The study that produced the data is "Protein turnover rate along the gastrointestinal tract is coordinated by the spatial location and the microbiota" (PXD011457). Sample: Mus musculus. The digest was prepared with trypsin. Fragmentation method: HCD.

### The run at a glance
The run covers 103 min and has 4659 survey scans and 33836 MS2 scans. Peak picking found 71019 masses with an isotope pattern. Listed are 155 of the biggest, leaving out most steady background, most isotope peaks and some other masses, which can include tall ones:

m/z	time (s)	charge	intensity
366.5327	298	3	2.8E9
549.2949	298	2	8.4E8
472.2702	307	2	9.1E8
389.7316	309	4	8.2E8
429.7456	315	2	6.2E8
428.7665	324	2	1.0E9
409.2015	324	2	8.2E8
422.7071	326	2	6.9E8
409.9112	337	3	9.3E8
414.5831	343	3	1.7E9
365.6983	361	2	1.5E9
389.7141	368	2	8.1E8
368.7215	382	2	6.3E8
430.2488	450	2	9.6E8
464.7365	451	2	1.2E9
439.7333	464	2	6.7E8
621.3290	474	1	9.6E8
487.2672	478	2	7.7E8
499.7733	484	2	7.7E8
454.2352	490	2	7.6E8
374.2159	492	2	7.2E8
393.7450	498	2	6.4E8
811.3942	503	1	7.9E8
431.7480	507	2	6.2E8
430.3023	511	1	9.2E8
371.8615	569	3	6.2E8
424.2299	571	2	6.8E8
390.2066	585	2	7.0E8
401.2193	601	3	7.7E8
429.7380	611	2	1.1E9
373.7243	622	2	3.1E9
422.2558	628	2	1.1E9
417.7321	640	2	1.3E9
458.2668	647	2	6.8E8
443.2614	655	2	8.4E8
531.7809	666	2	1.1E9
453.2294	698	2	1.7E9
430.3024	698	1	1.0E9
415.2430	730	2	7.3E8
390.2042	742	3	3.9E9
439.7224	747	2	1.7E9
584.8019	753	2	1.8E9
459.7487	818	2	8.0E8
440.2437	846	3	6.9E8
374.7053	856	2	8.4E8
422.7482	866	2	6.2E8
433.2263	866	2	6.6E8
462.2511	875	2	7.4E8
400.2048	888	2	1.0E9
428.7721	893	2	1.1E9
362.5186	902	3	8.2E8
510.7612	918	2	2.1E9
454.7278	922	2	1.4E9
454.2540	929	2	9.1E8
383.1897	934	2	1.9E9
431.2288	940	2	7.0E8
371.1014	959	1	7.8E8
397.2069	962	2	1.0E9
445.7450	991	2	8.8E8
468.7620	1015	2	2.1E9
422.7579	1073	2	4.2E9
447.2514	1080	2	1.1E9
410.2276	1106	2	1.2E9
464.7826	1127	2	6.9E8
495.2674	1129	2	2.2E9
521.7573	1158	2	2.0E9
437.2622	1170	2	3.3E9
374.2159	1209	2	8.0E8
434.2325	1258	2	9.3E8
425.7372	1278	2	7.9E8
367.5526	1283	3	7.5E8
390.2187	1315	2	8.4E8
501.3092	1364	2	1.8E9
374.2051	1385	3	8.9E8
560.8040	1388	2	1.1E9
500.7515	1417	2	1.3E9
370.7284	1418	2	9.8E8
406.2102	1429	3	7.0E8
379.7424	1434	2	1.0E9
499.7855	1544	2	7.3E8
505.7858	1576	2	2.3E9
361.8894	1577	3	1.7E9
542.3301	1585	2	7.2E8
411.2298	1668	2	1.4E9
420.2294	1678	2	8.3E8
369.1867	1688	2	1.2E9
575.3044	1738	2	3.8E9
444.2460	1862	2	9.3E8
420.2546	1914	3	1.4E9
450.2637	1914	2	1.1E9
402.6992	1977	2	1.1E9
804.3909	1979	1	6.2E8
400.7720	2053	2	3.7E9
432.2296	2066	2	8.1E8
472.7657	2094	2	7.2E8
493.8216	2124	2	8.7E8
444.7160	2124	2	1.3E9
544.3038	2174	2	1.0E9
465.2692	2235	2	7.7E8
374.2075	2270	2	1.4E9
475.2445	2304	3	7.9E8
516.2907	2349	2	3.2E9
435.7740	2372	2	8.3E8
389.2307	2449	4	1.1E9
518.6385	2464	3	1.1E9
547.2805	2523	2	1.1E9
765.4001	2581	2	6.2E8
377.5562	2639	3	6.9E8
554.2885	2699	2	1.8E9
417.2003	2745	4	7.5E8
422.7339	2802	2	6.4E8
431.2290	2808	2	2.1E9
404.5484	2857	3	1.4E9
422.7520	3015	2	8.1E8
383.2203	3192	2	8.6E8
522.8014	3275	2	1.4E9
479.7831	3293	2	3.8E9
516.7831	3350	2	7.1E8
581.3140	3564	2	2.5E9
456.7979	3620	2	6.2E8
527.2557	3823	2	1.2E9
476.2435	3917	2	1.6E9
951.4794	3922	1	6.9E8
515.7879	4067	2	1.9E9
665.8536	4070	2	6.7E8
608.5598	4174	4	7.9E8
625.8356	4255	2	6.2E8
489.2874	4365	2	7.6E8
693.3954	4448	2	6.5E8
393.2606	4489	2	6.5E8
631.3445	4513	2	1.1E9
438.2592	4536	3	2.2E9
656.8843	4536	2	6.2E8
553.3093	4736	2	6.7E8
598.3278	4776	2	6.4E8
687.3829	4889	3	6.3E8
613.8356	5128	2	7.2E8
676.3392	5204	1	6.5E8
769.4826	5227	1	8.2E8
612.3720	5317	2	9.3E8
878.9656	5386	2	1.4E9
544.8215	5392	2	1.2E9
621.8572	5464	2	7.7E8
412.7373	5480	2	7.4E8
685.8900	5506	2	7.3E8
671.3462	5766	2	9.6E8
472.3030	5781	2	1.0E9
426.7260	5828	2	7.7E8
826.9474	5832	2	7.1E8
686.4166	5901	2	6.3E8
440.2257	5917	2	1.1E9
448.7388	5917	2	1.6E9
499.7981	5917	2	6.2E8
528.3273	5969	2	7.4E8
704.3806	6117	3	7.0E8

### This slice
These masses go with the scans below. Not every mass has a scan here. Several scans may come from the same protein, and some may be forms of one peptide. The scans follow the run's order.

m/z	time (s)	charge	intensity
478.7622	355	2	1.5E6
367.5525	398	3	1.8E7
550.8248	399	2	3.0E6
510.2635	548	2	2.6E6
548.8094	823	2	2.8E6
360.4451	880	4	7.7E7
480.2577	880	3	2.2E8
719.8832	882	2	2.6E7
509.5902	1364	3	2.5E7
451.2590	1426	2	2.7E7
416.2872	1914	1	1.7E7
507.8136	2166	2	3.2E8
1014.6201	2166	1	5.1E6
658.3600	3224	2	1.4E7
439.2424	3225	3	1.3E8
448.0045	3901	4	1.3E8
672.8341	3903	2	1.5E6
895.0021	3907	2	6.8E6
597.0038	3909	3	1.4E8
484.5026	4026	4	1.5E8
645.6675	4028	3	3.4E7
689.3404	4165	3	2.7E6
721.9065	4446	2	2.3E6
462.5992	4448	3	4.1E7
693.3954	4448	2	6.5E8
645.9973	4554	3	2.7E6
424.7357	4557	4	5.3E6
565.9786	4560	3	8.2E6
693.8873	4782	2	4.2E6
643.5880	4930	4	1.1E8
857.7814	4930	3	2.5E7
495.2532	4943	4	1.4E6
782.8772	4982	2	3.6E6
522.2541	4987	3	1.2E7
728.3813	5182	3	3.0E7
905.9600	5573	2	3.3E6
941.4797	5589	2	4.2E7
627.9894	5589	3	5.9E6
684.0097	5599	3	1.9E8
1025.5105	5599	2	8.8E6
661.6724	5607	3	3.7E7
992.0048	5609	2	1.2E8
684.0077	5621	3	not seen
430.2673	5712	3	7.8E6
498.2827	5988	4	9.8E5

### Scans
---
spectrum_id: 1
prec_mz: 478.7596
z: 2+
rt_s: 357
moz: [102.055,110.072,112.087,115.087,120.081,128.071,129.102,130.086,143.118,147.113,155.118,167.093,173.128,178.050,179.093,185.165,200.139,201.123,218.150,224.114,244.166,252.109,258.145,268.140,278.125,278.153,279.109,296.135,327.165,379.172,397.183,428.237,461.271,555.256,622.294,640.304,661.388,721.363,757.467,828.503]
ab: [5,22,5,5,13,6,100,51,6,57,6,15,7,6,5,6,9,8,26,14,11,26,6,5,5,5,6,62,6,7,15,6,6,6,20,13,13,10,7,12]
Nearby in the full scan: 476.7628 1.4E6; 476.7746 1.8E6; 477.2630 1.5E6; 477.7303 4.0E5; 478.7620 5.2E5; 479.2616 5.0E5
Peptide: TH(+57.02)TVGSVAK, 70%; or (+57.02)-THTVGSVAK, 20%
Localization is not certain.
Fragment assignments (top candidate): [(110.07, "imm(H)"), (129.10, "y1-H2O"), (130.09, "y1-NH3"), (147.11, "y1"), (200.14, "y2-H2O"), (201.12, "y2-NH3"), (218.15, "y2"), (258.15, "internal TVG"), (268.14, "a2"), (278.13, "b2-H2O"), (296.14, "b2"), (379.17, "b3-H2O"), (397.18, "b3"), (428.24, "y8++"), (461.27, "y5"), (622.29, "b6-H2O"), (640.30, "b6"), (661.39, "y7"), (721.36, "b7-H2O")]

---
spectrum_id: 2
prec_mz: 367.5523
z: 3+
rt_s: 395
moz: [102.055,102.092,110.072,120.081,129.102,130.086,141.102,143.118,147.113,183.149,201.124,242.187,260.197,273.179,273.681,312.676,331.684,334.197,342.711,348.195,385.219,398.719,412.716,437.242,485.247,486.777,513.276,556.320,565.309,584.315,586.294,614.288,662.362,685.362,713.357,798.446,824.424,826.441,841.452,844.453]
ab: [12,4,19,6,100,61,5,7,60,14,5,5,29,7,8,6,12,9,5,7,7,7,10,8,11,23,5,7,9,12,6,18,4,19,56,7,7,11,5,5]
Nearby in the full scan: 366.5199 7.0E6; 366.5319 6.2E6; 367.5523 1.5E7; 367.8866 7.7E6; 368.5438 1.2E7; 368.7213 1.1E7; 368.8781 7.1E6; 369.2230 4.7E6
Peptide: KVERQAELK, 99%
Fragment assignments: [(102.06, "imm(E)"), (129.10, "y1-H2O"), (130.09, "y1-NH3"), (147.11, "y1"), (242.19, "y2-H2O"), (260.20, "y2"), (312.68, "b5-NH3++"), (348.20, "b6-NH3++"), (385.22, "internal VER"), (412.72, "b7-NH3++"), (437.24, "y7++"), (485.25, "internal ERQA"), (486.78, "y8++"), (513.28, "internal VERQ"), (824.42, "b7-NH3"), (841.45, "b7")]

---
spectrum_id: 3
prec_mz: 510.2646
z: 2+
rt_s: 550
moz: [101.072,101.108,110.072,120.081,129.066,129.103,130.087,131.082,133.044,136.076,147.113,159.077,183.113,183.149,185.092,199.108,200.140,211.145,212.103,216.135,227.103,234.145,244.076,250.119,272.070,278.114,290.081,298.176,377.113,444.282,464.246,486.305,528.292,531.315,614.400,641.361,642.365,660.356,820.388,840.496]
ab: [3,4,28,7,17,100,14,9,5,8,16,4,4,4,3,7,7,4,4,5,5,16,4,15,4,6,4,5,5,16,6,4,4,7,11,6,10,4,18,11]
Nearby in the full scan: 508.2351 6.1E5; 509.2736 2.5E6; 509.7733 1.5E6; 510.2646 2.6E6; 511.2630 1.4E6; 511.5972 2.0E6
Peptide: AKC(+57.02)ESPLSK, 99%
Fragment assignments: [(101.11, "imm(K)"), (129.10, "y1-H2O"), (130.09, "y1-NH3"), (133.04, "imm(C(cam))"), (147.11, "y1"), (183.11, "b2-NH3"), (200.14, "b2"), (216.14, "y2-H2O"), (234.15, "y2"), (298.18, "internal SPL"), (377.11, "internal C(+57.02)ES"), (444.28, "y4"), (531.32, "y5"), (660.36, "y6"), (820.39, "y7")]

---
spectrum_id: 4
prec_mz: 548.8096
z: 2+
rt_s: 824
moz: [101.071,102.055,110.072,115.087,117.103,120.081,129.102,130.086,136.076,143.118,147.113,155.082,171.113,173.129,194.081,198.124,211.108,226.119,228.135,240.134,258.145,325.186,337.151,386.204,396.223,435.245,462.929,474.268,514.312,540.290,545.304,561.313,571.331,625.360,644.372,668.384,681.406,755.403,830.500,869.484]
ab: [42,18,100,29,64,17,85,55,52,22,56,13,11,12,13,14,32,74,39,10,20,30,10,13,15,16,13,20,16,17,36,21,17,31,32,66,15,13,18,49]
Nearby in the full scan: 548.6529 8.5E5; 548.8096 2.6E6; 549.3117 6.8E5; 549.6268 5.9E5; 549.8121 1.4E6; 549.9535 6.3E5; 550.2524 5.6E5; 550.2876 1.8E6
Peptide: VQPQVAAQQK, 99%
Fragment assignments: [(101.07, "imm(Q)"), (129.10, "y1-H2O"), (130.09, "y1-NH3"), (147.11, "y1"), (211.11, "b2-NH3"), (228.14, "b2"), (258.15, "y2-NH3"), (325.19, "b3"), (386.20, "y3-NH3"), (396.22, "internal PQVA"), (435.25, "y8++"), (474.27, "y4"), (540.29, "p-NH3++"), (545.30, "y5"), (644.37, "y6"), (755.40, "y7-NH3"), (869.48, "y8")]

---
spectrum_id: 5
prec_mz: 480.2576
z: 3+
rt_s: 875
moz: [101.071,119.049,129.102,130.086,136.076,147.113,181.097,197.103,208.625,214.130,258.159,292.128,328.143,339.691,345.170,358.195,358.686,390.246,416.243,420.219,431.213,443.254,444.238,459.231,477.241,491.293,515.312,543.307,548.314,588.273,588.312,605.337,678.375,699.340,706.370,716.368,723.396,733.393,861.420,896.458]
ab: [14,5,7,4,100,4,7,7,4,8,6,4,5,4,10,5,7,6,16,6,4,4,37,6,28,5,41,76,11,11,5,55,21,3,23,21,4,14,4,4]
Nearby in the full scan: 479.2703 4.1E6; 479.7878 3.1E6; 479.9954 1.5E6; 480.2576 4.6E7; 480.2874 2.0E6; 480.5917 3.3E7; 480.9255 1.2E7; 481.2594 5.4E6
Peptide: GRMVVYQGGTSRK, 99%
Fragment assignments: [(101.07, "imm(Q)"), (129.10, "y1-H2O"), (130.09, "y1-NH3"), (136.08, "imm(Y)"), (147.11, "y1"), (197.10, "b2-NH3"), (214.13, "b2"), (292.13, "internal YQ"), (328.14, "b3-NH3"), (345.17, "b3"), (358.20, "y7-H2O++"), (358.69, "y7-NH3++"), (390.25, "y3"), (416.24, "a4"), (444.24, "b4"), (491.29, "y4"), (515.31, "a5"), (543.31, "b5"), (548.31, "y5"), (588.31, "y6-NH3"), (605.34, "y6"), (678.38, "a6"), (706.37, "b6"), (716.37, "y7-NH3"), (733.39, "y7"), (896.46, "y8")]

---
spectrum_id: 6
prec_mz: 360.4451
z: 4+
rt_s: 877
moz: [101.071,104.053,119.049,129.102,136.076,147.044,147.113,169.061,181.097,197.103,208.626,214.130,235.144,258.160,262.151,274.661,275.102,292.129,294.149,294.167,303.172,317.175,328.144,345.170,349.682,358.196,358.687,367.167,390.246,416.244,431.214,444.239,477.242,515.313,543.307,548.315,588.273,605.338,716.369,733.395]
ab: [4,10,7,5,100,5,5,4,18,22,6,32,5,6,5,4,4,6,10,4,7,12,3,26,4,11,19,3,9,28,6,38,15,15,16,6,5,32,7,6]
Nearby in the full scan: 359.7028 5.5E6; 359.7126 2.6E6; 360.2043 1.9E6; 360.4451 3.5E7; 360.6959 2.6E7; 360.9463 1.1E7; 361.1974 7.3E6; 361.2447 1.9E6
Same neutral mass as scan 5, in a different charge state and at about the same time. Recurring here: that scan's b3, b4, b5, y1, y3, y5, y6 and y7.
Peptide: GRMVVYQGGTSRK, 99%
Fragment assignments: [(101.07, "imm(Q)"), (104.05, "imm(M)"), (129.10, "y1-H2O"), (136.08, "imm(Y)"), (147.11, "y1"), (197.10, "b2-NH3"), (214.13, "b2"), (274.66, "y5++"), (292.13, "internal YQ"), (294.17, "y6-H2O++"), (303.17, "y6++"), (317.18, "a3"), (328.14, "b3-NH3"), (345.17, "b3"), (358.20, "y7-H2O++"), (358.69, "y7-NH3++"), (390.25, "y3"), (416.24, "a4"), (444.24, "b4"), (515.31, "a5"), (543.31, "b5"), (548.32, "y5"), (605.34, "y6"), (716.37, "y7-NH3"), (733.40, "y7")]

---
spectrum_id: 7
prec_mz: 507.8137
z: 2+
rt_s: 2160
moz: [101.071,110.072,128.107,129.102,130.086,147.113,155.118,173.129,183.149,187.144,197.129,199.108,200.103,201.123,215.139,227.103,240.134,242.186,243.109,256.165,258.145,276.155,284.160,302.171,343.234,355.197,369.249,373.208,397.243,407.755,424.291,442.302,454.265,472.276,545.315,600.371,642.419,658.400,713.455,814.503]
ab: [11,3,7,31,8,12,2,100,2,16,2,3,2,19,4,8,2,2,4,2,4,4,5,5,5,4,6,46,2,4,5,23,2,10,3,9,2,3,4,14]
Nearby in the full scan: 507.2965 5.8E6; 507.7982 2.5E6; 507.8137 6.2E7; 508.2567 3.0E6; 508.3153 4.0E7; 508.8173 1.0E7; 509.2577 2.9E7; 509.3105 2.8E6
Peptide: TVTIKVPEK, 99%
Fragment assignments: [(129.10, "y1-H2O"), (130.09, "y1-NH3"), (147.11, "y1"), (173.13, "a2"), (187.14, "internal TI-CO"), (197.13, "internal VP"), (199.11, "internal PE-CO"), (201.12, "b2"), (215.14, "internal TI"), (227.10, "internal PE"), (242.19, "internal IK"), (258.15, "y2-H2O"), (276.16, "y2"), (284.16, "b3-H2O"), (302.17, "b3"), (343.23, "internal TIK"), (355.20, "y3-H2O"), (373.21, "y3"), (397.24, "b4-H2O"), (407.76, "y7++"), (442.30, "internal VTIK"), (454.27, "y4-H2O"), (472.28, "y4"), (600.37, "y5"), (642.42, "b6"), (713.46, "y6"), (814.50, "y7")]

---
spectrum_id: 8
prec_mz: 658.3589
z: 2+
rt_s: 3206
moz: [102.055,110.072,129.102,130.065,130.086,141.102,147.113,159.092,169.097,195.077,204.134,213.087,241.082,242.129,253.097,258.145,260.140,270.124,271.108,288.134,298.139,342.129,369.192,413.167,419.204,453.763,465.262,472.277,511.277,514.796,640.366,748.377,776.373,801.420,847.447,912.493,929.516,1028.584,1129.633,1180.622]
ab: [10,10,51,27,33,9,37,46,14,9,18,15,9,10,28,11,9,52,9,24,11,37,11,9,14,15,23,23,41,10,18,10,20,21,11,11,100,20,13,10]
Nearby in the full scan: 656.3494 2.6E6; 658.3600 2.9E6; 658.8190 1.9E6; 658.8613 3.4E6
Peptide: WTVPNRTSGLGK, 90%
Fragment assignments: [(129.10, "y1-H2O"), (130.09, "y1-NH3"), (147.11, "y1"), (159.09, "imm(W)"), (204.13, "y2"), (258.15, "internal SGL"), (260.14, "a2"), (270.12, "b2-H2O"), (288.13, "b2"), (369.19, "b3-H2O"), (465.26, "y9++"), (514.80, "y10++"), (912.49, "y9-NH3"), (929.52, "y9"), (1028.58, "y10"), (1129.63, "y11")]

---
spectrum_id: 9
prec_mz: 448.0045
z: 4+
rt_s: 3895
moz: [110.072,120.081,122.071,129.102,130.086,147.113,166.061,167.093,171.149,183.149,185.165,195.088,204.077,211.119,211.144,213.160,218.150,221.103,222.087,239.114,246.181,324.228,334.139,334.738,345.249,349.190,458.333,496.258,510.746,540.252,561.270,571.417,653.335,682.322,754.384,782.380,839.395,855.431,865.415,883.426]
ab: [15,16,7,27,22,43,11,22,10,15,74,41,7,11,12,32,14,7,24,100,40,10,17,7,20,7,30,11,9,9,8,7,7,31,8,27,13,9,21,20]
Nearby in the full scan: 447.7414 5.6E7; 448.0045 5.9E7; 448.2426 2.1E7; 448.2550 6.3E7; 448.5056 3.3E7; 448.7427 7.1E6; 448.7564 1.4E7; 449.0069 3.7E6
Peptide: THPGNRDLETPIIVVK, 99%
Fragment assignments: [(110.07, "imm(H)"), (129.10, "y1-H2O"), (130.09, "y1-NH3"), (147.11, "y1"), (211.12, "a2"), (221.10, "b2-H2O"), (239.11, "b2"), (246.18, "y2"), (324.23, "internal PII"), (334.74, "y6++"), (345.25, "y3"), (458.33, "y4"), (510.75, "b9++"), (540.25, "internal PGNRD"), (561.27, "b10++"), (571.42, "y5"), (653.34, "internal PGNRDL")]

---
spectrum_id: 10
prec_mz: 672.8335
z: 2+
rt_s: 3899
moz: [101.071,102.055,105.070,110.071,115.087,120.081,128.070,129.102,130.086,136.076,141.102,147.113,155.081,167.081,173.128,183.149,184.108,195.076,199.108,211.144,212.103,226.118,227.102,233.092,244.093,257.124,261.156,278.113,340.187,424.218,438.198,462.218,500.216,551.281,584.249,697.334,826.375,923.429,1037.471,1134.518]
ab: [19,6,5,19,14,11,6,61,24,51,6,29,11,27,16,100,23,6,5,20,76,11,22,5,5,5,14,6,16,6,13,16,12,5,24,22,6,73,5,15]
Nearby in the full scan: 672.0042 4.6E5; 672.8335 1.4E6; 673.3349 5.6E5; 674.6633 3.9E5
Peptide: PIPNPEIC(+57.02)YNK, 99%
Fragment assignments: [(102.06, "imm(E)"), (129.10, "y1-H2O"), (130.09, "y1-NH3"), (136.08, "imm(Y)"), (147.11, "y1"), (183.15, "a2"), (184.11, "internal PN-CO"), (199.11, "internal PE-CO"), (211.14, "b2"), (212.10, "internal PN"), (227.10, "internal PE"), (261.16, "y2"), (278.11, "internal YN"), (340.19, "internal PEI"), (424.22, "y3"), (438.20, "internal PNPE"), (462.22, "y7++"), (500.22, "internal PEIC(+57.02)"), (551.28, "internal PNPEI"), (584.25, "y4"), (697.33, "y5"), (826.38, "y6"), (923.43, "y7"), (1037.47, "y8"), (1134.52, "y9")]

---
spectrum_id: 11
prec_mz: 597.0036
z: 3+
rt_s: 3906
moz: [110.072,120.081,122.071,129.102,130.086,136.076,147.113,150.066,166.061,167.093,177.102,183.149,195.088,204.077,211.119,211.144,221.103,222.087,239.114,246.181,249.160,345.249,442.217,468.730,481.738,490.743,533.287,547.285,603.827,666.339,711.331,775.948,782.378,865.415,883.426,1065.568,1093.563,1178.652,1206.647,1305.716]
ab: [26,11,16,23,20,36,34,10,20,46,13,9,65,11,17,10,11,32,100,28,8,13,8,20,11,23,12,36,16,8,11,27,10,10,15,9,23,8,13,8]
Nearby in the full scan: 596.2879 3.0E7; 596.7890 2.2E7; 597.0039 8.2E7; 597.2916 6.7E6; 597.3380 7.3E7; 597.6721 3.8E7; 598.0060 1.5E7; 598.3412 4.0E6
The same neutral mass as scan 9, at another charge and at about the same time. Recurring here: that scan's b2, y1, y2 and y3.
Peptide: THPGNRDLETPIIVVK, 90%
Fragment assignments: [(110.07, "imm(H)"), (129.10, "y1-H2O"), (130.09, "y1-NH3"), (147.11, "y1"), (211.12, "a2"), (221.10, "b2-H2O"), (239.11, "b2"), (246.18, "y2"), (345.25, "y3"), (666.34, "b12++"), (775.95, "y14++")]

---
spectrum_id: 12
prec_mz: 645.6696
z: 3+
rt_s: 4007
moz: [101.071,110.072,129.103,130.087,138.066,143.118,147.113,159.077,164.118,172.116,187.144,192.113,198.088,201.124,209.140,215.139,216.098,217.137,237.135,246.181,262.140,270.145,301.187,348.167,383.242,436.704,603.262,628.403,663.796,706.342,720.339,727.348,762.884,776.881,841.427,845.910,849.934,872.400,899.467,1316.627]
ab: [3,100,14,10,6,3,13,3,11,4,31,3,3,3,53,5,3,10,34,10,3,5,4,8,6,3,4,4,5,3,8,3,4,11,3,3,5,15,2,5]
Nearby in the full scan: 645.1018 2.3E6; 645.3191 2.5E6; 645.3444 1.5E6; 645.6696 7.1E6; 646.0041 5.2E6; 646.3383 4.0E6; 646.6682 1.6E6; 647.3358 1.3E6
Peptide: HVETNSC(+57.02)DVQRLLHVK, 90%
Fragment assignments: [(101.07, "imm(Q)"), (110.07, "imm(H)"), (129.10, "y1-H2O"), (130.09, "y1-NH3"), (147.11, "y1"), (198.09, "internal TN-H2O"), (209.14, "a2"), (216.10, "internal TN"), (237.14, "b2"), (246.18, "y2"), (348.17, "b3-H2O"), (383.24, "y3"), (663.80, "b11++"), (720.34, "b12++"), (776.88, "b13++"), (841.43, "y14-NH3++"), (849.93, "y14++"), (899.47, "y15++")]

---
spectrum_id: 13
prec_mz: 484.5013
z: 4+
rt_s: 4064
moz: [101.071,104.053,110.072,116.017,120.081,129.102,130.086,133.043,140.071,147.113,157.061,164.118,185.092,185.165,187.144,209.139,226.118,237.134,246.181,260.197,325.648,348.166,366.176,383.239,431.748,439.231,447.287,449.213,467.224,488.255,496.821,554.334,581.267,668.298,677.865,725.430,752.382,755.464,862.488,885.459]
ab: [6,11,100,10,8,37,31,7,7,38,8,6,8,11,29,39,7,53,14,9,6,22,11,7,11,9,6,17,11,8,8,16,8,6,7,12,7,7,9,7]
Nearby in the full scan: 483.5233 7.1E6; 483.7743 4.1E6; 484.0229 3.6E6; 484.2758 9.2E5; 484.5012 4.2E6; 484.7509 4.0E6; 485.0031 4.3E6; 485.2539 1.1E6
The same neutral mass as scan 12, at another charge. The peaks in common include that scan's b2, y1, y2 and y3.
Peptide: HVETNSC(+57.02)DVQRLLHVK, 99%
Fragment assignments: [(101.07, "imm(Q)"), (110.07, "imm(H)"), (129.10, "y1-H2O"), (130.09, "y1-NH3"), (133.04, "imm(C(cam))"), (147.11, "y1"), (209.14, "a2"), (237.13, "b2"), (246.18, "y2"), (325.65, "b6-H2O++"), (348.17, "b3-H2O"), (366.18, "b3"), (383.24, "y3"), (439.23, "a4"), (447.29, "y7++"), (449.21, "b4-H2O"), (467.22, "b4"), (496.82, "y8++"), (554.33, "y9++"), (581.27, "b5"), (668.30, "b6"), (677.87, "y11++")]

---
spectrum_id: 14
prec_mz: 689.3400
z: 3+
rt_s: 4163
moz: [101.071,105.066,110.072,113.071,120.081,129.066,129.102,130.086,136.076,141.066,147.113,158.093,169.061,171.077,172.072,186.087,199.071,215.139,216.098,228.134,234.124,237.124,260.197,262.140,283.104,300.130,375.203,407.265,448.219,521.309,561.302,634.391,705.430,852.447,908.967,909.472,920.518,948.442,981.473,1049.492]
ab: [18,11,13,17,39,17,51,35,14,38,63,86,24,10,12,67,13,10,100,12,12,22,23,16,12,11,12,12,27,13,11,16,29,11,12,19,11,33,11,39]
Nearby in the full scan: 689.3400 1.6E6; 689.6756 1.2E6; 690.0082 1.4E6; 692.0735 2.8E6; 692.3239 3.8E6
Peptide: NANAQERSGAM(+15.99)SQALNFIK, 99%
Fragment assignments: [(101.07, "imm(Q)"), (120.08, "imm(F)"), (129.07, "internal GA"), (129.10, "y1-H2O"), (130.09, "y1-NH3"), (147.11, "y1"), (158.09, "a2"), (169.06, "b2-NH3"), (186.09, "b2"), (216.10, "internal SQ"), (228.13, "internal LN"), (260.20, "y2"), (283.10, "b3-NH3"), (300.13, "b3"), (375.20, "internal LNF"), (407.27, "y3"), (521.31, "y4"), (634.39, "y5"), (705.43, "y6"), (920.52, "y8")]

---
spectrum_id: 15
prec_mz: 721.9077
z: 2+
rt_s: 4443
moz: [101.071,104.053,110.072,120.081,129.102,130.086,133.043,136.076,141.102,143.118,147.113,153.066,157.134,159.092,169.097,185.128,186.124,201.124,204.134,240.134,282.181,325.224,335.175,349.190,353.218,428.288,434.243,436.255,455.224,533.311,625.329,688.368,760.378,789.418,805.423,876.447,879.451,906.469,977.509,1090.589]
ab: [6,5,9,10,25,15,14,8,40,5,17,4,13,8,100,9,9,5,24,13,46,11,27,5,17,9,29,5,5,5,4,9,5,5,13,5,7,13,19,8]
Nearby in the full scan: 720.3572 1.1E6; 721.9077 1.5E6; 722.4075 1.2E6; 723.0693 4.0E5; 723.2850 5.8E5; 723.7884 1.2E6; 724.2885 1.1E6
Peptide: LAPALATGNTVVM(+57.02)K, 70%; or LAPALATGNTVVMK(+57.02), 5%
Localization is not certain.
Fragment assignments (top candidate): [(104.05, "imm(M)"), (129.10, "y1-H2O"), (130.09, "y1-NH3"), (141.10, "internal AP-CO"), (147.11, "y1"), (157.13, "a2"), (169.10, "internal AP"), (185.13, "b2"), (201.12, "internal TV"), (240.13, "internal APA"), (282.18, "b3"), (325.22, "a4"), (335.18, "y2"), (353.22, "b4"), (434.24, "y3"), (533.31, "y4"), (805.42, "y7"), (906.47, "y8"), (977.51, "y9"), (1090.59, "y10")]

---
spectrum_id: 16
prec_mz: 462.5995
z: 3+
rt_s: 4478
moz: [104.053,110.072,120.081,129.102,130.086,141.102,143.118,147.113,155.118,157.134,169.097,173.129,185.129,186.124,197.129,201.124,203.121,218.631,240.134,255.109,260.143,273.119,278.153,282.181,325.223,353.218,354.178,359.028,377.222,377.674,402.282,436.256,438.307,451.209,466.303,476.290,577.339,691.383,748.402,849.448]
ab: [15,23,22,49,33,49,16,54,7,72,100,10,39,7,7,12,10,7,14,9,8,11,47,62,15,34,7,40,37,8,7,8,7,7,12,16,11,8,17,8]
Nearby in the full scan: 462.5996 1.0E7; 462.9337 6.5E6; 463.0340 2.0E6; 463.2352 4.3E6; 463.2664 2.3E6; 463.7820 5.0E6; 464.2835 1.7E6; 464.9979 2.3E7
Peptide: LAPALATGNTVVMK, 99%
Fragment assignments: [(104.05, "imm(M)"), (129.10, "y1-H2O"), (130.09, "y1-NH3"), (141.10, "internal AP-CO"), (147.11, "y1"), (157.13, "a2"), (169.10, "internal AP"), (173.13, "internal TV-CO"), (185.13, "b2"), (201.12, "internal TV"), (240.13, "internal APA"), (255.11, "internal TGN-H2O"), (260.14, "y2-H2O"), (273.12, "internal TGN"), (278.15, "y2"), (282.18, "b3"), (325.22, "a4"), (353.22, "b4"), (377.22, "y3"), (438.31, "a5"), (466.30, "b5"), (476.29, "y4"), (577.34, "y5"), (691.38, "y6"), (748.40, "y7"), (849.45, "y8")]

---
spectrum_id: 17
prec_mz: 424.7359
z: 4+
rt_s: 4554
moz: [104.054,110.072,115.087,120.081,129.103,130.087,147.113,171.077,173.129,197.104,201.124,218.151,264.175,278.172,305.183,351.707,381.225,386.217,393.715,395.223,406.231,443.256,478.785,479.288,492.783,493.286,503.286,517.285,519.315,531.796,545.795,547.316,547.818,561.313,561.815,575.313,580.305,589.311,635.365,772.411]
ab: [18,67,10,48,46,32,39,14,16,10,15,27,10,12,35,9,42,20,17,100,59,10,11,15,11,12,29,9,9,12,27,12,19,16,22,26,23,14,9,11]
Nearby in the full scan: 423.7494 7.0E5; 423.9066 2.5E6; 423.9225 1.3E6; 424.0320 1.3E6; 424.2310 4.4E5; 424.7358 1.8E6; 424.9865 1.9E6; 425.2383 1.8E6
Peptide: LRREFSPFGSITSAK, 99%
Fragment assignments: [(120.08, "imm(F)"), (129.10, "y1-H2O"), (130.09, "y1-NH3"), (147.11, "y1"), (201.12, "y2-NH3"), (218.15, "y2"), (278.17, "b4++"), (305.18, "y3"), (351.71, "b5++"), (386.22, "b6-H2O++"), (395.22, "b6++"), (406.23, "y4"), (517.29, "b8++"), (519.32, "y5"), (545.80, "b9++"), (580.31, "b10-H2O++"), (589.31, "b10++"), (772.41, "b6-NH3")]

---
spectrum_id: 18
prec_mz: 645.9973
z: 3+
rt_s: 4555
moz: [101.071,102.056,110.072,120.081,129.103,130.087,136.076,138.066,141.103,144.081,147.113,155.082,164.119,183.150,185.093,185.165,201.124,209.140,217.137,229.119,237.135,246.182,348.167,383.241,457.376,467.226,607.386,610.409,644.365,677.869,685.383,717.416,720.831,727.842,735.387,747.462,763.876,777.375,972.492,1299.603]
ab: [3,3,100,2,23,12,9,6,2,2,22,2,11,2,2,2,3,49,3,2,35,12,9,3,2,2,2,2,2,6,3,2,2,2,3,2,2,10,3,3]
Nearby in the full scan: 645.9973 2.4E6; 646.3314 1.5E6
Compared with scan 12, this peptide measures about 0.98 Da heavier. The peaks in common include scan 12's b2, y1, y2 and y3. Shifted by that mass, divided by the ion's charge: scan 12's b12++ to 720.83, b13++ to 777.38.
Peptide: HVETN(+0.98)SC(+57.02)DVQRLLHVK, 90%
Fragment assignments: [(101.07, "imm(Q)"), (102.06, "imm(E)"), (110.07, "imm(H)"), (129.10, "y1-H2O"), (130.09, "y1-NH3"), (147.11, "y1"), (201.12, "internal VE-CO"), (209.14, "a2"), (229.12, "internal VE"), (237.14, "b2"), (246.18, "y2"), (348.17, "b3-H2O"), (383.24, "y3"), (467.23, "b4"), (677.87, "y11++"), (720.83, "b12++"), (735.39, "y12++"), (777.38, "b13++")]

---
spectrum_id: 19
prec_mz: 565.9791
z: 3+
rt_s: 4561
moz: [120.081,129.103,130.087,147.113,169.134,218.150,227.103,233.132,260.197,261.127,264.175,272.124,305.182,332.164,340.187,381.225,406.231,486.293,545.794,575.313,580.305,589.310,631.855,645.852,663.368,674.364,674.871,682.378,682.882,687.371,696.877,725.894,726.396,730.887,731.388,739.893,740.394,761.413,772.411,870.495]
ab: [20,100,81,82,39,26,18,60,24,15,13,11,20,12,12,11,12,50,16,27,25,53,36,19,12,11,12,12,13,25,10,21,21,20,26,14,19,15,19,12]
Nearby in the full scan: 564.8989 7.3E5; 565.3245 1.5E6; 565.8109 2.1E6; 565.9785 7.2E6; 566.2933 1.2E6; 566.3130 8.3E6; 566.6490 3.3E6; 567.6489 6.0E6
The same neutral mass as scan 17, at another charge and at about the same time. Shared peaks include scan 17's b9++, b10++, y1, y2, y3 and y4.
Peptide: LRREFSPFGSITSAK, 99%
Fragment assignments: [(120.08, "imm(F)"), (129.10, "y1-H2O"), (130.09, "y1-NH3"), (147.11, "y1"), (218.15, "y2"), (305.18, "y3"), (406.23, "y4"), (545.79, "b9++"), (580.31, "b10-H2O++"), (589.31, "b10++"), (645.85, "b11++"), (663.37, "y7"), (687.37, "b12-H2O++"), (730.89, "b13-H2O++"), (731.39, "b13-H2O++ M+1"), (739.89, "b13++"), (740.39, "b13++ M+1"), (772.41, "b6-NH3")]

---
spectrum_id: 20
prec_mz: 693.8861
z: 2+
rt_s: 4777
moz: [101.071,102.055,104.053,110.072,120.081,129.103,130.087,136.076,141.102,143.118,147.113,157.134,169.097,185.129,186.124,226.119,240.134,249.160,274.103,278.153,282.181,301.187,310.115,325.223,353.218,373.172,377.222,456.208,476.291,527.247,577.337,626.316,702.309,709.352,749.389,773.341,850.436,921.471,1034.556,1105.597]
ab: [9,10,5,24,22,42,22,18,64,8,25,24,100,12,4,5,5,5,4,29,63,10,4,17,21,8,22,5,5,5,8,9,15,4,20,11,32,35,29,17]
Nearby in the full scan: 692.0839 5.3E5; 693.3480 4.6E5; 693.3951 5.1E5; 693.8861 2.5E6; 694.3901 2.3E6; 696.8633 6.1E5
Relative to scan 16, the neutral mass is about 0.98 Da heavier. The peaks in common include that scan's b2, b3, b4, y1, y2, y3, y4 and y5. Shifted by that mass: that scan's y7 to 749.39, y8 to 850.44.
Peptide: LAPALATGN(+0.98)TVVMK, 98%
Fragment assignments: [(104.05, "imm(M)"), (129.10, "y1-H2O"), (130.09, "y1-NH3"), (141.10, "internal AP-CO"), (147.11, "y1"), (157.13, "a2"), (169.10, "internal AP"), (185.13, "b2"), (240.13, "internal APA"), (274.10, "internal TGN(+0.98)"), (278.15, "y2"), (282.18, "b3"), (325.22, "a4"), (353.22, "b4"), (373.17, "internal GN(+0.98)TV"), (377.22, "y3"), (476.29, "y4"), (577.34, "y5"), (749.39, "y7"), (850.44, "y8"), (921.47, "y9"), (1034.56, "y10"), (1105.60, "y11")]

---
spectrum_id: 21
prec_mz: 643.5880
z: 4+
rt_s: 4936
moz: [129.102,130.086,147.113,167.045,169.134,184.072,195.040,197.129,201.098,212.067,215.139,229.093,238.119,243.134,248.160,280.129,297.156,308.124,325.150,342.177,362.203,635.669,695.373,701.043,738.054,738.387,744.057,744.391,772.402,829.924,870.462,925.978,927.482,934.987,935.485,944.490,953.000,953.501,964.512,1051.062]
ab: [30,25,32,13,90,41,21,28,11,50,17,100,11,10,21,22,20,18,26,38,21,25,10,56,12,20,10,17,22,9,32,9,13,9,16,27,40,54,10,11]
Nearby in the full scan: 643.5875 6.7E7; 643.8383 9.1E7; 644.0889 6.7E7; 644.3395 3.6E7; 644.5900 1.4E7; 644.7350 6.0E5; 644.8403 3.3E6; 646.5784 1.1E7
Peptide: NNLEPVPSTRLFQVRGTNADNTK, 90%
Fragment assignments: [(129.10, "y1-H2O"), (130.09, "y1-NH3"), (147.11, "y1"), (169.13, "internal PV-CO"), (197.13, "internal PV"), (201.10, "a2"), (212.07, "b2-NH3"), (215.14, "internal LE-CO"), (229.09, "b2"), (243.13, "internal LE"), (248.16, "y2"), (325.15, "b3-NH3"), (342.18, "b3"), (362.20, "y3"), (635.67, "y17+++"), (701.04, "y19+++"), (744.06, "y20+++"), (744.39, "y20+++ M+1"), (944.49, "y17-NH3++"), (953.00, "y17++"), (953.50, "y17++ M+1"), (1051.06, "y19++")]

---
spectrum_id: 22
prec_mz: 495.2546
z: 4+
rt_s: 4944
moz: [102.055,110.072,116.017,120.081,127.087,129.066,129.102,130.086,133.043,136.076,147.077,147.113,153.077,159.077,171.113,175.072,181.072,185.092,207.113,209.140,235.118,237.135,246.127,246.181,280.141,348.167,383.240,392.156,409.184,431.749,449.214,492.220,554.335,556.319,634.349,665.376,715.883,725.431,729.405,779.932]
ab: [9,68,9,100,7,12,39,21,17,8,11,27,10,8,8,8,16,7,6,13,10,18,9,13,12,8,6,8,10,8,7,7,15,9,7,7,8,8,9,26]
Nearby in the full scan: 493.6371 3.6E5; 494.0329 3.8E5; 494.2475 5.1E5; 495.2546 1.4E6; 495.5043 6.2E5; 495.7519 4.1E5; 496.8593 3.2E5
Against scan 12, the neutral mass is about 43.00 Da heavier. The peaks in common include that scan's y1, y2 and y3. Shifted by that mass: that scan's b2 to 280.14.
Peptide: (+43.01)-HVETNSC(+57.02)DVQRLLHVK, 85%
Fragment assignments: [(102.06, "imm(E)"), (110.07, "imm(H)"), (129.10, "y1-H2O"), (130.09, "y1-NH3"), (133.04, "imm(C(cam))"), (147.11, "y1"), (153.08, "a1"), (181.07, "b1"), (246.18, "y2"), (280.14, "b2"), (383.24, "y3"), (409.18, "b3"), (492.22, "b4-H2O"), (554.34, "y9++"), (634.35, "y10++")]

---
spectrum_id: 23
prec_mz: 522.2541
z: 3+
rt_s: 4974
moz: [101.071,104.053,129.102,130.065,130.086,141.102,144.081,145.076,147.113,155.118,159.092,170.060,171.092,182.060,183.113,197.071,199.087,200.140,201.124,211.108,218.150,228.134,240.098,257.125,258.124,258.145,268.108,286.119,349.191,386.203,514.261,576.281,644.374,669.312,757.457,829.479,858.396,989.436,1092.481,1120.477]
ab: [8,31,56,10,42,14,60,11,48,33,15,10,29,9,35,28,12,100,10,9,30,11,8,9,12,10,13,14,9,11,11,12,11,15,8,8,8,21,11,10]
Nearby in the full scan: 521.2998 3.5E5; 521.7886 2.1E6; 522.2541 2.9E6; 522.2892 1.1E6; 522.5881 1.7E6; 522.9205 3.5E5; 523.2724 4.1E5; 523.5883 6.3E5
Peptide: NLGESEIRDAMMAK, 90%
Fragment assignments: [(104.05, "imm(M)"), (129.10, "y1-H2O"), (130.09, "y1-NH3"), (147.11, "y1"), (200.14, "a2"), (201.12, "y2-NH3"), (211.11, "b2-NH3"), (218.15, "y2"), (228.13, "b2"), (349.19, "y3"), (514.26, "internal EIRD"), (576.28, "y10++"), (669.31, "y12++")]

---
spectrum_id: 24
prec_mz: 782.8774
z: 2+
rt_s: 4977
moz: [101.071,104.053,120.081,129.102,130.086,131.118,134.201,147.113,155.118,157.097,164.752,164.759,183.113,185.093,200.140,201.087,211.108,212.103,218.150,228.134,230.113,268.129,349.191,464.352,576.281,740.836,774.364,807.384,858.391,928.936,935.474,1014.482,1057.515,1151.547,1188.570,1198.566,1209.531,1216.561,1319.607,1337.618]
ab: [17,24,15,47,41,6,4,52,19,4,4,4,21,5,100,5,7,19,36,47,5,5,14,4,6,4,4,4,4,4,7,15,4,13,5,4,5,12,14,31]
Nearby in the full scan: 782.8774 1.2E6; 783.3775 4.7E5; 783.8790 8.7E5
Same neutral mass as scan 23, at another charge and at about the same time. Recurring here: scan 23's b2, y1, y2, y3 and y10++.
Peptide: NLGESEIRDAMMAK, 99%
Fragment assignments: [(104.05, "imm(M)"), (129.10, "y1-H2O"), (130.09, "y1-NH3"), (147.11, "y1"), (200.14, "a2"), (211.11, "b2-NH3"), (218.15, "y2"), (228.13, "b2"), (268.13, "b3-NH3"), (349.19, "y3"), (576.28, "y10++"), (774.36, "p-NH3++"), (935.47, "y8"), (1014.48, "b9"), (1151.55, "y10"), (1188.57, "a11"), (1216.56, "b11"), (1319.61, "y12-H2O"), (1337.62, "y12")]

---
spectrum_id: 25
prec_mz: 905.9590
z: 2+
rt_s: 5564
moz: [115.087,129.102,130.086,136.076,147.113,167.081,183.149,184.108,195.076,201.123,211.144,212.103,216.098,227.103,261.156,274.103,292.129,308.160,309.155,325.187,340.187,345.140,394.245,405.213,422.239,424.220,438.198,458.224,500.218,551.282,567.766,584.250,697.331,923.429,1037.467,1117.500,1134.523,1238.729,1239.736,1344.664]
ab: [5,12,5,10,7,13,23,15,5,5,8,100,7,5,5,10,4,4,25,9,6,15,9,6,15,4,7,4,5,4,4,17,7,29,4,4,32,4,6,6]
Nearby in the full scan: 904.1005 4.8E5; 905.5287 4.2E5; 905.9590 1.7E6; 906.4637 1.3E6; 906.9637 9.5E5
Relative to scan 10, this peptide measures about 466.25 Da heavier. Recurring here: that scan's y1, y2, y3, y4, y5, y7, y8 and y9.
Peptide: AALPNPIPNPEIC(+57.02)YNK, 99%
Fragment assignments: [(115.09, "a2"), (129.10, "y1-H2O"), (130.09, "y1-NH3"), (136.08, "imm(Y)"), (147.11, "y1"), (261.16, "y2"), (309.16, "internal PNP"), (325.19, "internal LPN"), (340.19, "internal PEI"), (422.24, "internal LPNP"), (424.22, "y3"), (438.20, "internal PNPE"), (500.22, "internal PEIC(+57.02)"), (551.28, "internal PNPEI"), (567.77, "y9++"), (584.25, "y4"), (697.33, "y5"), (923.43, "y7"), (1037.47, "y8"), (1117.50, "y9-NH3"), (1134.52, "y9"), (1344.66, "y11")]

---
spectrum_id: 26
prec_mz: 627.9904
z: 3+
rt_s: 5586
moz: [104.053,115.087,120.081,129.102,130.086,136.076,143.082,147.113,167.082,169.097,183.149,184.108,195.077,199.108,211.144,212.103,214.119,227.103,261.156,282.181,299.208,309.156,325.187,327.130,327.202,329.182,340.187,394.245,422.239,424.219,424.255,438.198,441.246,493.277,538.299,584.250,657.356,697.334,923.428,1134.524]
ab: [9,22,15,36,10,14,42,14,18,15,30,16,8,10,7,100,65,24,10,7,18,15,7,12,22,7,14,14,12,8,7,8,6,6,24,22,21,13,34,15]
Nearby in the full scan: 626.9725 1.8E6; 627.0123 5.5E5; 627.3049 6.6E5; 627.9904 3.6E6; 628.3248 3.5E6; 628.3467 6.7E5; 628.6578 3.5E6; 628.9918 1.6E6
Compared with scan 25, the neutral mass is about 71.05 Da heavier. Recurring here: scan 25's y1, y2, y3, y4, y5, y7 and y9.
Peptide: AAALPNPIPNPEIC(+57.02)YNK, 99%
Fragment assignments: [(115.09, "a2"), (129.10, "y1-H2O"), (130.09, "y1-NH3"), (136.08, "imm(Y)"), (143.08, "b2"), (147.11, "y1"), (183.15, "internal LP-CO"), (184.11, "internal PN-CO"), (199.11, "internal PE-CO"), (211.14, "internal LP"), (212.10, "internal PN"), (214.12, "b3"), (227.10, "internal PE"), (261.16, "y2"), (282.18, "internal ALP"), (299.21, "a4"), (309.16, "internal PNP"), (325.19, "internal LPN"), (327.20, "b4"), (340.19, "internal PEI"), (422.24, "internal LPNP"), (424.22, "y3"), (424.26, "b5"), (438.20, "internal PNPE"), (538.30, "b6"), (584.25, "y4"), (697.33, "y5"), (923.43, "y7"), (1134.52, "y9")]

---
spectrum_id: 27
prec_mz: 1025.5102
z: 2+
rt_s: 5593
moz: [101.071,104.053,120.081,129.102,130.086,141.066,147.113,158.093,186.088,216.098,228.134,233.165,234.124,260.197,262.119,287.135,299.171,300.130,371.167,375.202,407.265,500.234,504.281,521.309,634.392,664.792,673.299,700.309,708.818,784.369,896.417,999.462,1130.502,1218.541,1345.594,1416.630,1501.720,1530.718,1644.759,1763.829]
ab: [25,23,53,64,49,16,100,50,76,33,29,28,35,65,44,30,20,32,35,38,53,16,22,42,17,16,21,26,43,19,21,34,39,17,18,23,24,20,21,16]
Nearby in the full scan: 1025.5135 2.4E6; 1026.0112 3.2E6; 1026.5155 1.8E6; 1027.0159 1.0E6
Against scan 14, this peptide measures about 15.99 Da lighter. Recurring here: scan 14's b2, b3, y1, y2, y3, y4 and y5.
Peptide: NANAQERSGAMSQALNFIK, 99%
Fragment assignments: [(101.07, "imm(Q)"), (104.05, "imm(M)"), (120.08, "imm(F)"), (129.10, "y1-H2O"), (130.09, "y1-NH3"), (147.11, "y1"), (158.09, "a2"), (186.09, "b2"), (216.10, "internal SQ"), (228.13, "internal LN"), (234.12, "internal NF-CO"), (260.20, "y2"), (262.12, "internal NF"), (287.14, "internal SQA"), (299.17, "internal ALN"), (300.13, "b3"), (371.17, "b4"), (375.20, "internal LNF"), (407.27, "y3"), (500.23, "b10++"), (504.28, "y4-NH3"), (521.31, "y4"), (634.39, "y5"), (664.79, "b13-NH3++"), (673.30, "b13++"), (700.31, "b14-NH3++"), (708.82, "b14++"), (784.37, "b7"), (999.46, "b10"), (1130.50, "b11"), (1345.59, "b13"), (1416.63, "b14")]

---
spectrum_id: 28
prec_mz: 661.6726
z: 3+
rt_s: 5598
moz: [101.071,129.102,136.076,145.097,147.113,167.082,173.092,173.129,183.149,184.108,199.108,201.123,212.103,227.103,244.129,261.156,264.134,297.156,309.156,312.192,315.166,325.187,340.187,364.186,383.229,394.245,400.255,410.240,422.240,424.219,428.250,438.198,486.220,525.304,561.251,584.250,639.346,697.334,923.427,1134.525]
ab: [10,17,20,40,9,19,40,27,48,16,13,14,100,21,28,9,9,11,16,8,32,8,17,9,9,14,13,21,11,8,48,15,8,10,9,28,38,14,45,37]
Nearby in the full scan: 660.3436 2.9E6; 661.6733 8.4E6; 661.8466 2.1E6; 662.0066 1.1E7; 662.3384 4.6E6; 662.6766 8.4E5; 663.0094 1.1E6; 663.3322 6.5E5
Relative to scan 26, this peptide measures about 101.05 Da heavier. Shared peaks include scan 26's y1, y2, y3, y4, y5, y7 and y9. Moved by the same mass: that scan's b2 to 244.13 (b3 here), b3 to 315.17 (b4 here), b4 to 428.25 (b5 here), b5 to 525.30 (b6 here), b6 to 639.35 (b7 here).
Peptide: TAAALPNPIPNPEIC(+57.02)YNK, 99%
Fragment assignments: [(129.10, "y1-H2O"), (136.08, "imm(Y)"), (145.10, "a2"), (147.11, "y1"), (173.09, "b2"), (184.11, "internal PN-CO"), (199.11, "internal PE-CO"), (212.10, "internal PN"), (227.10, "internal PE"), (244.13, "b3"), (261.16, "y2"), (297.16, "b4-H2O"), (309.16, "internal PNP"), (315.17, "b4"), (325.19, "internal LPN"), (340.19, "internal PEI"), (400.26, "a5"), (410.24, "b5-H2O"), (422.24, "internal LPNP"), (424.22, "y3"), (428.25, "b5"), (438.20, "internal PNPE"), (525.30, "b6"), (584.25, "y4"), (639.35, "b7"), (697.33, "y5"), (923.43, "y7"), (1134.53, "y9")]

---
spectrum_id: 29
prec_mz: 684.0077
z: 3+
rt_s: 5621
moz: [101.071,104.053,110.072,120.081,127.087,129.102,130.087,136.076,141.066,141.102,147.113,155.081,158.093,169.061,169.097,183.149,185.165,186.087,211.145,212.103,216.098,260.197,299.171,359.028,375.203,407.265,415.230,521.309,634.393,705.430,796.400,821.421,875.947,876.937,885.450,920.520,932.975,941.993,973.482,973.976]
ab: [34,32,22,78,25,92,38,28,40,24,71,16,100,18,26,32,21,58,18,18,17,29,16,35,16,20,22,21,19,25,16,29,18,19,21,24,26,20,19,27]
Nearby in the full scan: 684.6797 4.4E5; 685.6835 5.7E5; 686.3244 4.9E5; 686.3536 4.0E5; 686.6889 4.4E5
The same neutral mass as scan 27, at another charge and at about the same time. Shared peaks include scan 27's b2, y1, y2, y3, y4 and y5.
Peptide: NANAQERSGAMSQALNFIK, 99%
Fragment assignments: [(101.07, "imm(Q)"), (104.05, "imm(M)"), (120.08, "imm(F)"), (129.10, "y1-H2O"), (130.09, "y1-NH3"), (147.11, "y1"), (158.09, "a2"), (169.06, "b2-NH3"), (186.09, "b2"), (216.10, "internal SQ"), (260.20, "y2"), (299.17, "internal ALN"), (375.20, "internal LNF"), (407.27, "y3"), (521.31, "y4"), (634.39, "y5"), (705.43, "y6"), (875.95, "y16++"), (920.52, "y8"), (932.98, "y17++")]

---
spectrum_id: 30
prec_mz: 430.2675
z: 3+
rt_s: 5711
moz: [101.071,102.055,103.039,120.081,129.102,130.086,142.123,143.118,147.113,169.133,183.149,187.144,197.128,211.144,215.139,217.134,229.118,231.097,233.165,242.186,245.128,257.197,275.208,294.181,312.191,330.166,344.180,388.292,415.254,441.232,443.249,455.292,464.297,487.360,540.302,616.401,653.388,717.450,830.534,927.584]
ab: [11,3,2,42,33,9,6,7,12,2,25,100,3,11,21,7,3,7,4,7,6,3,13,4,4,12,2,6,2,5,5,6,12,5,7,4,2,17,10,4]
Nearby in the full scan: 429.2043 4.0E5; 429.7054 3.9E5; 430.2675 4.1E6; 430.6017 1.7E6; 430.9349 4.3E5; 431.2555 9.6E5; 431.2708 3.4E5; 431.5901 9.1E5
Peptide: TLFPLTEVIKK, 99%
Fragment assignments: [(102.06, "imm(E)"), (120.08, "imm(F)"), (129.10, "y1-H2O"), (130.09, "y1-NH3"), (147.11, "y1"), (183.15, "internal PL-CO"), (187.14, "a2"), (197.13, "b2-H2O"), (211.14, "internal PL"), (215.14, "b2"), (217.13, "internal FP-CO"), (229.12, "internal EV"), (231.10, "internal TE"), (242.19, "internal IK"), (245.13, "internal FP"), (257.20, "y2-H2O"), (275.21, "y2"), (294.18, "internal PLT-H2O"), (312.19, "internal PLT"), (330.17, "internal TEV"), (344.18, "internal LTE"), (388.29, "y3"), (441.23, "internal PLTE"), (443.25, "internal LTEV"), (455.29, "y8-H2O++"), (464.30, "y8++"), (487.36, "y4"), (540.30, "internal PLTEV"), (616.40, "y5"), (653.39, "internal PLTEVI"), (717.45, "y6"), (830.53, "y7"), (927.58, "y8")]

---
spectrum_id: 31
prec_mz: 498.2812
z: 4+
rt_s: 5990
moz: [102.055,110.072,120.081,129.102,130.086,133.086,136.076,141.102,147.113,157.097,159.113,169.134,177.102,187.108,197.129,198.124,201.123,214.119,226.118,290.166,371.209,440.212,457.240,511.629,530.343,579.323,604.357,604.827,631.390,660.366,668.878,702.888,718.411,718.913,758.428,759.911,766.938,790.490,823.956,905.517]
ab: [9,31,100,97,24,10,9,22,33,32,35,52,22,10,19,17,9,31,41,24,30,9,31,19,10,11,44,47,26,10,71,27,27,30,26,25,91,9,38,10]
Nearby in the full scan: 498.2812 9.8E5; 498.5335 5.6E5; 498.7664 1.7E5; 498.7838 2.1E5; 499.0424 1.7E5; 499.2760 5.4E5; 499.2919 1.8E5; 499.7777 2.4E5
Peptide: VGSVNPVENFRFLVRQK selected as M+1, 99%
Fragment assignments: [(102.06, "imm(E)"), (120.08, "imm(F)"), (129.10, "a2"), (130.09, "y1-NH3"), (147.11, "y1"), (157.10, "b2"), (159.11, "internal SV-CO"), (169.13, "internal PV-CO"), (187.11, "internal SV"), (197.13, "internal PV"), (214.12, "internal VN"), (226.12, "b3-H2O"), (440.21, "b5-NH3"), (457.24, "b5"), (511.63, "y12+++"), (530.34, "y4"), (604.36, "y9++"), (660.37, "y10-NH3++"), (668.88, "y10++"), (718.41, "y11++"), (718.91, "y11++ M+1"), (758.43, "y12-NH3++"), (766.94, "y12++"), (790.49, "y6"), (823.96, "y13++")]

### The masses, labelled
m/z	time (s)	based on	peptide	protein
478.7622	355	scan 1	TH(+57.02)TVGSVAK (site uncertain)	Vil1
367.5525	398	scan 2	KVERQAELK	Pabpc4
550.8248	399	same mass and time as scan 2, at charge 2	KVERQAELK	Pabpc4
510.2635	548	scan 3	AKC(+57.02)ESPLSK	Xrcc5
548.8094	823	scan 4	VQPQVAAQQK	Vil1
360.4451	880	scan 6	GRMVVYQGGTSRK	Vil1
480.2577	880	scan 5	GRMVVYQGGTSRK	Vil1
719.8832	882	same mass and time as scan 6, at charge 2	GRMVVYQGGTSRK	Vil1
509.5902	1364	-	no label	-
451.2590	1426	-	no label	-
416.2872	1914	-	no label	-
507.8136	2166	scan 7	TVTIKVPEK	Aldh1b1
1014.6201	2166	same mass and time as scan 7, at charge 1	TVTIKVPEK	Aldh1b1
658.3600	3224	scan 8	WTVPNRTSGLGK	Vil1
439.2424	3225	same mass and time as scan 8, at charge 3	WTVPNRTSGLGK	Vil1
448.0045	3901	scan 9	THPGNRDLETPIIVVK	Vil1
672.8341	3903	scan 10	PIPNPEIC(+57.02)YNK	Aldh1b1
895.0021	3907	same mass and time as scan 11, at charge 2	THPGNRDLETPIIVVK	Vil1
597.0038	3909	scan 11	THPGNRDLETPIIVVK	Vil1
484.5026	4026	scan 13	HVETNSC(+57.02)DVQRLLHVK	Vil1
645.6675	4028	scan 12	HVETNSC(+57.02)DVQRLLHVK	Vil1
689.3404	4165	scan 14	NANAQERSGAM(+15.99)SQALNFIK	Vil1
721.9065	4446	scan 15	LAPALATGNTVVM(+57.02)K (uncertain)	Aldh1b1, if the peptide is right
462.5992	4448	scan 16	LAPALATGNTVVMK	Aldh1b1
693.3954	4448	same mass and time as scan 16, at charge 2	LAPALATGNTVVMK	Aldh1b1
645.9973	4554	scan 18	HVETN(+0.98)SC(+57.02)DVQRLLHVK	Vil1
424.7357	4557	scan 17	LRREFSPFGSITSAK	Pabpc4
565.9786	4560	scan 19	LRREFSPFGSITSAK	Pabpc4
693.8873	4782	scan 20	LAPALATGN(+0.98)TVVMK	Aldh1b1
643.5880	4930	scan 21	NNLEPVPSTRLFQVRGTNADNTK	Vil1
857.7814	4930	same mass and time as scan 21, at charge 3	NNLEPVPSTRLFQVRGTNADNTK	Vil1
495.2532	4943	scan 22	(+43.01)-HVETNSC(+57.02)DVQRLLHVK	Vil1
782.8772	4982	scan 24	NLGESEIRDAMMAK	Psmd6
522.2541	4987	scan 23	NLGESEIRDAMMAK	Psmd6
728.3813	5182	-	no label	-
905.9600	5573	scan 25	AALPNPIPNPEIC(+57.02)YNK	Aldh1b1
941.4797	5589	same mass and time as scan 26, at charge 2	AAALPNPIPNPEIC(+57.02)YNK	Aldh1b1
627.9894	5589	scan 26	AAALPNPIPNPEIC(+57.02)YNK	Aldh1b1
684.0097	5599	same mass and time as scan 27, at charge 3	NANAQERSGAMSQALNFIK	Vil1
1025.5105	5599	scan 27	NANAQERSGAMSQALNFIK	Vil1
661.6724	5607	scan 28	TAAALPNPIPNPEIC(+57.02)YNK	Aldh1b1
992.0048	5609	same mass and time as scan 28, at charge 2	TAAALPNPIPNPEIC(+57.02)YNK	Aldh1b1
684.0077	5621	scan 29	NANAQERSGAMSQALNFIK	Vil1
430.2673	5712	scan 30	TLFPLTEVIKK	Xrcc5
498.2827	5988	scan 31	VGSVNPVENFRFLVRQK selected as M+1	Xrcc5

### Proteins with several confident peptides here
- Scans 1, 4, 5, 6, 8, 9, 11, 12, 13, 14, 18, 21, 22, 27 and 29: 8 peptides of Villin-1 (Vil1, Q62468). These scans cover residues 128-143, 302-320, 349-369, 382-391, 494-529 and 684-699 of its 827 residues.
- Scans 2, 17 and 19: 2 peptides of Polyadenylate-binding protein (Pabpc4, Q6PHQ9). These scans cover residues 269-277 and 310-324 of its 660 residues.
- Scans 3, 30 and 31: 3 peptides of X-ray repair cross-complementing protein 5 (Xrcc5, P27641). These scans cover residues 524-532, 535-545 and 590-606 of its 732 residues.
- Scans 7, 10, 16, 20, 25, 26 and 28: 6 peptides of Aldehyde dehydrogenase X, mitochondrial (Aldh1b1, Q9CZS1). These scans cover residues 23-40, 198-211 and 509-517 of its 519 residues. Scan 15 may belong here too.